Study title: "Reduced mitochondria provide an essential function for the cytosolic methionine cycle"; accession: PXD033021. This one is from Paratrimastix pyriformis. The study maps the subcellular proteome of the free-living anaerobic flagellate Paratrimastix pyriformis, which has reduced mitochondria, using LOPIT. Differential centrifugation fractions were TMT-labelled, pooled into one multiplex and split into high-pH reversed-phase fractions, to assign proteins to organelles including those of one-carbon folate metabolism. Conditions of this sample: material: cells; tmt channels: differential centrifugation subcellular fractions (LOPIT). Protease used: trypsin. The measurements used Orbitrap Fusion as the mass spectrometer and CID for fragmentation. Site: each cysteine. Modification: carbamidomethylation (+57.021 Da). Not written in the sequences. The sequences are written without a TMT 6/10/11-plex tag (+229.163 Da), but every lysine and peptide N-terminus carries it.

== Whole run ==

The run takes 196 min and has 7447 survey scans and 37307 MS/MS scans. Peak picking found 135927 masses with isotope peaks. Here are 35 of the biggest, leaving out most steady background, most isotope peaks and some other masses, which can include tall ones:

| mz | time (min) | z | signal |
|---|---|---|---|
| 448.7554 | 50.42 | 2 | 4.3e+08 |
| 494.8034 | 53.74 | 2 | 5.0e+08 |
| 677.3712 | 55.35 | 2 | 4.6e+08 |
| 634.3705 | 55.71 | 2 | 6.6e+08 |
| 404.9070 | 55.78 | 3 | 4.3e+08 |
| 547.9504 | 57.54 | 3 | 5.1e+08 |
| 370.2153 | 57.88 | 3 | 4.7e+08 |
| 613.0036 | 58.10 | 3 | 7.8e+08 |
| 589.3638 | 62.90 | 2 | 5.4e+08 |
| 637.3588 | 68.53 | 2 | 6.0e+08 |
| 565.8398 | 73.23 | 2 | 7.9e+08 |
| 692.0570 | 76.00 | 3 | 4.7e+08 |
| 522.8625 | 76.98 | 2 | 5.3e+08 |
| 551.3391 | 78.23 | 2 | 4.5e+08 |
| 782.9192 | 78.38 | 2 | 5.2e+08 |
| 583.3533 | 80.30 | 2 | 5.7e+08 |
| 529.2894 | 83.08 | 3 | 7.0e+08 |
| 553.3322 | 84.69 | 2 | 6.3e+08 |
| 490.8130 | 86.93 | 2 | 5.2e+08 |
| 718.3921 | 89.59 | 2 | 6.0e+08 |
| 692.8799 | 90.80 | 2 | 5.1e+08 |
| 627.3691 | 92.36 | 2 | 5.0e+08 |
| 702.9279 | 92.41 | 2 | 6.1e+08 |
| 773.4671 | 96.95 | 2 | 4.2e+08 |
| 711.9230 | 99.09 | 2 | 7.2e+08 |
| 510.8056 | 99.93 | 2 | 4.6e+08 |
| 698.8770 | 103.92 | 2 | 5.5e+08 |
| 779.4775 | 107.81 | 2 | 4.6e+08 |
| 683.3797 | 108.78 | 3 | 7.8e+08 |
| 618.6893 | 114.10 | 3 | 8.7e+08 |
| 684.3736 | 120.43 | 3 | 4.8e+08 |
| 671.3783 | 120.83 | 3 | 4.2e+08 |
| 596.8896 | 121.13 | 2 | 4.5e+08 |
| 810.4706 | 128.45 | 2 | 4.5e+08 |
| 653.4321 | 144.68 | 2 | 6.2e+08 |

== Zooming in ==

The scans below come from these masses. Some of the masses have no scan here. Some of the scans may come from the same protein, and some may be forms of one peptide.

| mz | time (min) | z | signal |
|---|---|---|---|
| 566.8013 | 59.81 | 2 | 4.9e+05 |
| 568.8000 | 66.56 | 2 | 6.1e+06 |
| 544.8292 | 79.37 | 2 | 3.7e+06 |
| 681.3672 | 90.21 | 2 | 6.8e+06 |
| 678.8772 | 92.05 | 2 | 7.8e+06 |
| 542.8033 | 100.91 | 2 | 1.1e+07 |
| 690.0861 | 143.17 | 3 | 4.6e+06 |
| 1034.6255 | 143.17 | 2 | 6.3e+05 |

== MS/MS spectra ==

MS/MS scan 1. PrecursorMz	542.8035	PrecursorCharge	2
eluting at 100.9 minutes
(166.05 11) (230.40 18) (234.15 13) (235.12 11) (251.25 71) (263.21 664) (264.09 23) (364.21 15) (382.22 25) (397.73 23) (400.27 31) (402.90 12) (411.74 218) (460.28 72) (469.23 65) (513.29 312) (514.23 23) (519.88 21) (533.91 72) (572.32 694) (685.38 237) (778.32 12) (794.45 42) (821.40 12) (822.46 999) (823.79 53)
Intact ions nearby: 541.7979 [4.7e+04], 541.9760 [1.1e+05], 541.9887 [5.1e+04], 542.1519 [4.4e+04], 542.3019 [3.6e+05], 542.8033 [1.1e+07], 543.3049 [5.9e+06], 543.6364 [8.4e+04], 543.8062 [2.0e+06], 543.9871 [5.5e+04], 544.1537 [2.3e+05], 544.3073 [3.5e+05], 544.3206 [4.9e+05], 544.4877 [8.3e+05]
Assignments: 235.12 is int. HP; 411.74 is b(5)++; 460.28 is b(6)++; 513.29 is y(4); 572.32 is b(3); 822.46 is b(5)
Ranking:
1. LNDIHPF | 85%
Protein: Nucleolar GTP-binding protein 1 (PAPYR_7675, A0ABQ8UF03)

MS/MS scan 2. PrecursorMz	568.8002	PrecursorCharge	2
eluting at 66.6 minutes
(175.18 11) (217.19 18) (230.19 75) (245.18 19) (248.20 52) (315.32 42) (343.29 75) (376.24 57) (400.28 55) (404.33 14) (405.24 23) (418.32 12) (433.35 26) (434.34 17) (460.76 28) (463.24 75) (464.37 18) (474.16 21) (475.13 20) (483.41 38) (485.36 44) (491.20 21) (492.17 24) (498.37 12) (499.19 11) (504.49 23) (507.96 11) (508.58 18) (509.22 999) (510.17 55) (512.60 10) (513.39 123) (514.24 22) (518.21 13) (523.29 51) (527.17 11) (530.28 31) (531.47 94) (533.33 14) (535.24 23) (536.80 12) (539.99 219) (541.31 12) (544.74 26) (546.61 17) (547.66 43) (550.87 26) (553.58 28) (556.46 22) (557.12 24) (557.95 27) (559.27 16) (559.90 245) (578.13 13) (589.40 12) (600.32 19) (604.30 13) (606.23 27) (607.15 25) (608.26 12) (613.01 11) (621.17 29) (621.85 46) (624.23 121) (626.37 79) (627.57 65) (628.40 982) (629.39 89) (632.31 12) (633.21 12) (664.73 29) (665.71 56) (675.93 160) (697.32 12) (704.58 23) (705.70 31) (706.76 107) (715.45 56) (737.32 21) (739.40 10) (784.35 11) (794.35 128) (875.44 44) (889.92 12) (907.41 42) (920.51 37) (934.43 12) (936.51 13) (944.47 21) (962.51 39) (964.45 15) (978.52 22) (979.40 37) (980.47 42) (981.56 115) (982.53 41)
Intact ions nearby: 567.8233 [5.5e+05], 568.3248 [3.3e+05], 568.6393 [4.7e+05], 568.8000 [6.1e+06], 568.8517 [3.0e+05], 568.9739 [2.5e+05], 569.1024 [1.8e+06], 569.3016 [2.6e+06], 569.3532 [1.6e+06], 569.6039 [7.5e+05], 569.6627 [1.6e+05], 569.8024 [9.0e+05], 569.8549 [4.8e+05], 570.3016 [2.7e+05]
Assignments: 400.28 is b(2); 485.36 is a(3); 491.20 is y(4)-H2O; 509.22 is y(4); 606.23 is y(5)-H2O; 624.23 is y(5); 628.40 is b(4); 629.39 is b(4) iso1; 715.45 is b(5); 737.32 is y(6); 794.35 is y(7); 875.44 is b(6); 944.47 is b(7)-H2O; 962.51 is b(7)
Ranking:
1. LGLN(+0.98)SCSR | 99%
Protein: Formimidoyltransferase-cyclodeaminase (PAPYR_10839, A0ABQ8U6W1)

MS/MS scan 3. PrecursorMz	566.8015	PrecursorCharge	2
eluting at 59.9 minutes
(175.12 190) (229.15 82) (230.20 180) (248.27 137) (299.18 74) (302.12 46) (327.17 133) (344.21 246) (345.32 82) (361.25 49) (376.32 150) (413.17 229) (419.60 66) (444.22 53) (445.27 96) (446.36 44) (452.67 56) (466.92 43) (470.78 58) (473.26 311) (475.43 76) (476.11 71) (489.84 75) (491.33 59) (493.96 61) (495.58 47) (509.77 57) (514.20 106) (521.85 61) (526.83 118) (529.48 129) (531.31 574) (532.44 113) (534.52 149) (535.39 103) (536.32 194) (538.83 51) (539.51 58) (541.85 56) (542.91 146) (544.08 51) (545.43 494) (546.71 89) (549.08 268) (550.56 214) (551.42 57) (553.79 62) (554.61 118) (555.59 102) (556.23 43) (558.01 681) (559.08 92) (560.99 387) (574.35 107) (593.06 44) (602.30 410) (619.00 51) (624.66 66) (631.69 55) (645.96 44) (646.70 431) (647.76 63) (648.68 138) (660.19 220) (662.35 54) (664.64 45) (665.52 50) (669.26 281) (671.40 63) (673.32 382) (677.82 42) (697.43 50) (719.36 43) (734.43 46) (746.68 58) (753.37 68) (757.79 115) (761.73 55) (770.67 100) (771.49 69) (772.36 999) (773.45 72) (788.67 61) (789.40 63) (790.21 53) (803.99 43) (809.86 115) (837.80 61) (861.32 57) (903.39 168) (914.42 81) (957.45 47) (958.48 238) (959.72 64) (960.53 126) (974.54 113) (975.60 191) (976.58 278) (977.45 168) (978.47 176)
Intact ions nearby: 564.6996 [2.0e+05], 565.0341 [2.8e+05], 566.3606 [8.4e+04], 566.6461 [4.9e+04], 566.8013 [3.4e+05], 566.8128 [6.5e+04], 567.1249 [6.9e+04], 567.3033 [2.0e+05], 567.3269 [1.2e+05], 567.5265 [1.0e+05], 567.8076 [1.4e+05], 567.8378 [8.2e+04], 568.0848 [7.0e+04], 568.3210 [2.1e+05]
Assignments: 175.12 is y(1); 344.21 is b(1); 445.27 is a(2); 473.26 is b(2); 531.31 is y(4); 602.30 is b(3); 772.36 is y(6)-NH3; 789.40 is y(6); 958.48 is b(6)
Ranking:
1. NEEAVWR | 98%
Protein: Histone-lysine N-methyltransferase SETD3 (PAPYR_3915, A0ABQ8UM27)

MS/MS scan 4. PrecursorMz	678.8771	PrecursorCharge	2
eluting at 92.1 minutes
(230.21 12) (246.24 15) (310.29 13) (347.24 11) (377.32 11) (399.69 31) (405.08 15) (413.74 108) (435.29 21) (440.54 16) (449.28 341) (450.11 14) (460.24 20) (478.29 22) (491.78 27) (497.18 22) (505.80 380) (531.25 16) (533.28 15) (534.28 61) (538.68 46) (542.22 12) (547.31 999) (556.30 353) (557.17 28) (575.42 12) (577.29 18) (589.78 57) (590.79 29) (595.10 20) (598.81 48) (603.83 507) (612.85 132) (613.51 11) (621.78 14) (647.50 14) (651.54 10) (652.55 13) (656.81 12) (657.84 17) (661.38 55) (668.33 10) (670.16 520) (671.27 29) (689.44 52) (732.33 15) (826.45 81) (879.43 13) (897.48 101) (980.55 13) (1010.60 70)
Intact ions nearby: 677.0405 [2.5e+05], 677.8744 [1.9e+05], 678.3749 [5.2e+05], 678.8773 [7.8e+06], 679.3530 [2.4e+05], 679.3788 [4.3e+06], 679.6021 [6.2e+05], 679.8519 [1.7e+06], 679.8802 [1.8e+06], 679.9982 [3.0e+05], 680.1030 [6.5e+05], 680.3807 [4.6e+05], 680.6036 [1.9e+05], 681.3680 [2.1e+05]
Assignments: 413.74 is b(5)++; 478.29 is b(2); 505.80 is b(7)++; 547.31 is b(8)-H2O++; 556.30 is b(8)++; 603.83 is b(9)-H2O++; 612.85 is b(9)++; 826.45 is b(5); 897.48 is b(6); 980.55 is y(9); 1010.60 is b(7)
Ranking:
1. FTPNHALTLN | 99%
Protein: Long-chain primary alcohol dehydrogenase AdhA (PAPYR_3614, A0ABQ8UM26)

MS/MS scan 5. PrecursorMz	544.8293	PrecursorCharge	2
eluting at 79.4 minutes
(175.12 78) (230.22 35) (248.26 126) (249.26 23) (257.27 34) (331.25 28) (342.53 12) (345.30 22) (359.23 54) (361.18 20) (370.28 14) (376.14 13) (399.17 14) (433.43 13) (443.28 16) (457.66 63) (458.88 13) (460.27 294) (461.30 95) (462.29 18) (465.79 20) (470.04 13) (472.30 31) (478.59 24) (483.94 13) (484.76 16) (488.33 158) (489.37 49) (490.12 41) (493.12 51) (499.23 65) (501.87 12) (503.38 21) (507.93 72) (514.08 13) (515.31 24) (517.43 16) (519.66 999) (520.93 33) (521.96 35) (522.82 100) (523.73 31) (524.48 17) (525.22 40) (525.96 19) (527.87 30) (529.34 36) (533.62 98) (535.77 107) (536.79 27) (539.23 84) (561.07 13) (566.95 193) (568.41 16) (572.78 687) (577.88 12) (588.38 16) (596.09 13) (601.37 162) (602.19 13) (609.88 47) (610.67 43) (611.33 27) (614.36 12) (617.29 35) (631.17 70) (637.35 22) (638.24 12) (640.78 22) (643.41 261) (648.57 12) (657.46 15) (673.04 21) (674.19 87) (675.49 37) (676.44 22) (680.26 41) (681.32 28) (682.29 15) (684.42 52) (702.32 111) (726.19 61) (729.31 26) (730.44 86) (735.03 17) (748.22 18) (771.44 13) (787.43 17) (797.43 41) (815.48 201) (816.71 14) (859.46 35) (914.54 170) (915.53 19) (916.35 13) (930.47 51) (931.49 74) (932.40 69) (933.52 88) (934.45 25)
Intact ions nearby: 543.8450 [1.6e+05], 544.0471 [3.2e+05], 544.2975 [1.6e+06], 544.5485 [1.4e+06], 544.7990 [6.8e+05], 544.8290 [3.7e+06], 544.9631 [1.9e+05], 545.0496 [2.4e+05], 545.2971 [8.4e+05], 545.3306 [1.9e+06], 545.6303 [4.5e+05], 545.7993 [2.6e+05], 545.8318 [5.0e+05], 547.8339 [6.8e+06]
Assignments: 175.12 is y(1); 359.23 is b(1); 472.30 is b(2); 488.33 is y(4); 601.37 is b(3); 730.44 is y(6); 815.48 is b(5); 914.54 is b(6)
Ranking:
1. EIETLVR | 90%
Protein: Intraflagellar transport protein 22 (PAPYR_3346, A0ABQ8UUC7)

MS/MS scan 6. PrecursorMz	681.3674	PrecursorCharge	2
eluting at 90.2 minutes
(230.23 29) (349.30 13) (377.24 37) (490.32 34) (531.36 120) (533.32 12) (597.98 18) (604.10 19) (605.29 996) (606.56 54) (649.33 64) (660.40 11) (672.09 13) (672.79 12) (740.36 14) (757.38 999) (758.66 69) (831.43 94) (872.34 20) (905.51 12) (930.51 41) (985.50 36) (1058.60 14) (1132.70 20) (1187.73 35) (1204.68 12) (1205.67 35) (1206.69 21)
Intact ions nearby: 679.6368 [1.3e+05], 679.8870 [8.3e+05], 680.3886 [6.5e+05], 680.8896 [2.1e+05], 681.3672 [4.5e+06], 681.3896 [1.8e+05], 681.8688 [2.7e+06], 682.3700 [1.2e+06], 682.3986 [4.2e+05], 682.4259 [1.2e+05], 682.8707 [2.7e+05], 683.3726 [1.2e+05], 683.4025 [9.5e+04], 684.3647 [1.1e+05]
Assignments: 377.24 is b(1); 490.32 is b(2); 740.36 is y(6)-NH3; 757.38 is y(6); 831.43 is b(5); 930.51 is b(6); 985.50 is y(8); 1058.60 is b(7)
Ranking:
1. FLDPEVQER | 99%
Protein: 6-deoxyerythronolide-B synthase EryA1 (PAPYR_2110, A0ABQ8UUU9)

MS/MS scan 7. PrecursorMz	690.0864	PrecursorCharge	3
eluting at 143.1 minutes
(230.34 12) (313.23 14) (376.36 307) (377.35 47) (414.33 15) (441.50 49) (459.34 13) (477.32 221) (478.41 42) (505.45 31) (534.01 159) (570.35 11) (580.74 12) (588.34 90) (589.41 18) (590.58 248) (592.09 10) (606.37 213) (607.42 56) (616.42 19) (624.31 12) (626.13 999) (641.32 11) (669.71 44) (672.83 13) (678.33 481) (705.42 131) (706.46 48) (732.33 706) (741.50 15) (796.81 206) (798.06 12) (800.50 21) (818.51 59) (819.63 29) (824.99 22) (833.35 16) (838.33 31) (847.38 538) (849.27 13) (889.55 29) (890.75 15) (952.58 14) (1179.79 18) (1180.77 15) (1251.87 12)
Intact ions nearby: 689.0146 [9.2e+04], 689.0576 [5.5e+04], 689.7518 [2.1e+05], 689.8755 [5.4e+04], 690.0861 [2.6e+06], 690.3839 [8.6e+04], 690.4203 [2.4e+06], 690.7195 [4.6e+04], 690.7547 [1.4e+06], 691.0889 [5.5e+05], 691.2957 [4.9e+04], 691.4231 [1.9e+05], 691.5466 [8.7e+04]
Assignments: 477.32 is y(2); 588.34 is y(3)-H2O; 606.37 is y(3); 705.42 is y(4); 800.50 is y(5)-H2O; 818.51 is y(5); 889.55 is y(6); 952.58 is b(8)
Ranking:
1. ALPLADAAGGLALVETK | 90%
Protein: Uncharacterized protein (PAPYR_3431, A0ABQ8UPL8)

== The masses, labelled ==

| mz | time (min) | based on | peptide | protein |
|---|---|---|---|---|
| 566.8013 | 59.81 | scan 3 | NEEAVWR | Histone-lysine N-methyltransferase SETD3 (A0ABQ8UM27) |
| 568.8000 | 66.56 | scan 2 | LGLN(+0.98)SCSR | Formimidoyltransferase-cyclodeaminase (A0ABQ8U6W1) |
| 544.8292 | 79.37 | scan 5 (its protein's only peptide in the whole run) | EIETLVR | Intraflagellar transport protein 22 (A0ABQ8UUC7) (rests on one peptide) |
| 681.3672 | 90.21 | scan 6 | FLDPEVQER | 6-deoxyerythronolide-B synthase EryA1 (A0ABQ8UUU9) |
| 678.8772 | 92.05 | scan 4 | FTPNHALTLN | Long-chain primary alcohol dehydrogenase AdhA (A0ABQ8UM26) |
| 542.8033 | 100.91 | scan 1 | LNDIHPF | Nucleolar GTP-binding protein 1 (A0ABQ8UF03) |
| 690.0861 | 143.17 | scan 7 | ALPLADAAGGLALVETK | Uncharacterized protein (A0ABQ8UPL8) |
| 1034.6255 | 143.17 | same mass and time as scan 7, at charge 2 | ALPLADAAGGLALVETK | Uncharacterized protein (A0ABQ8UPL8) |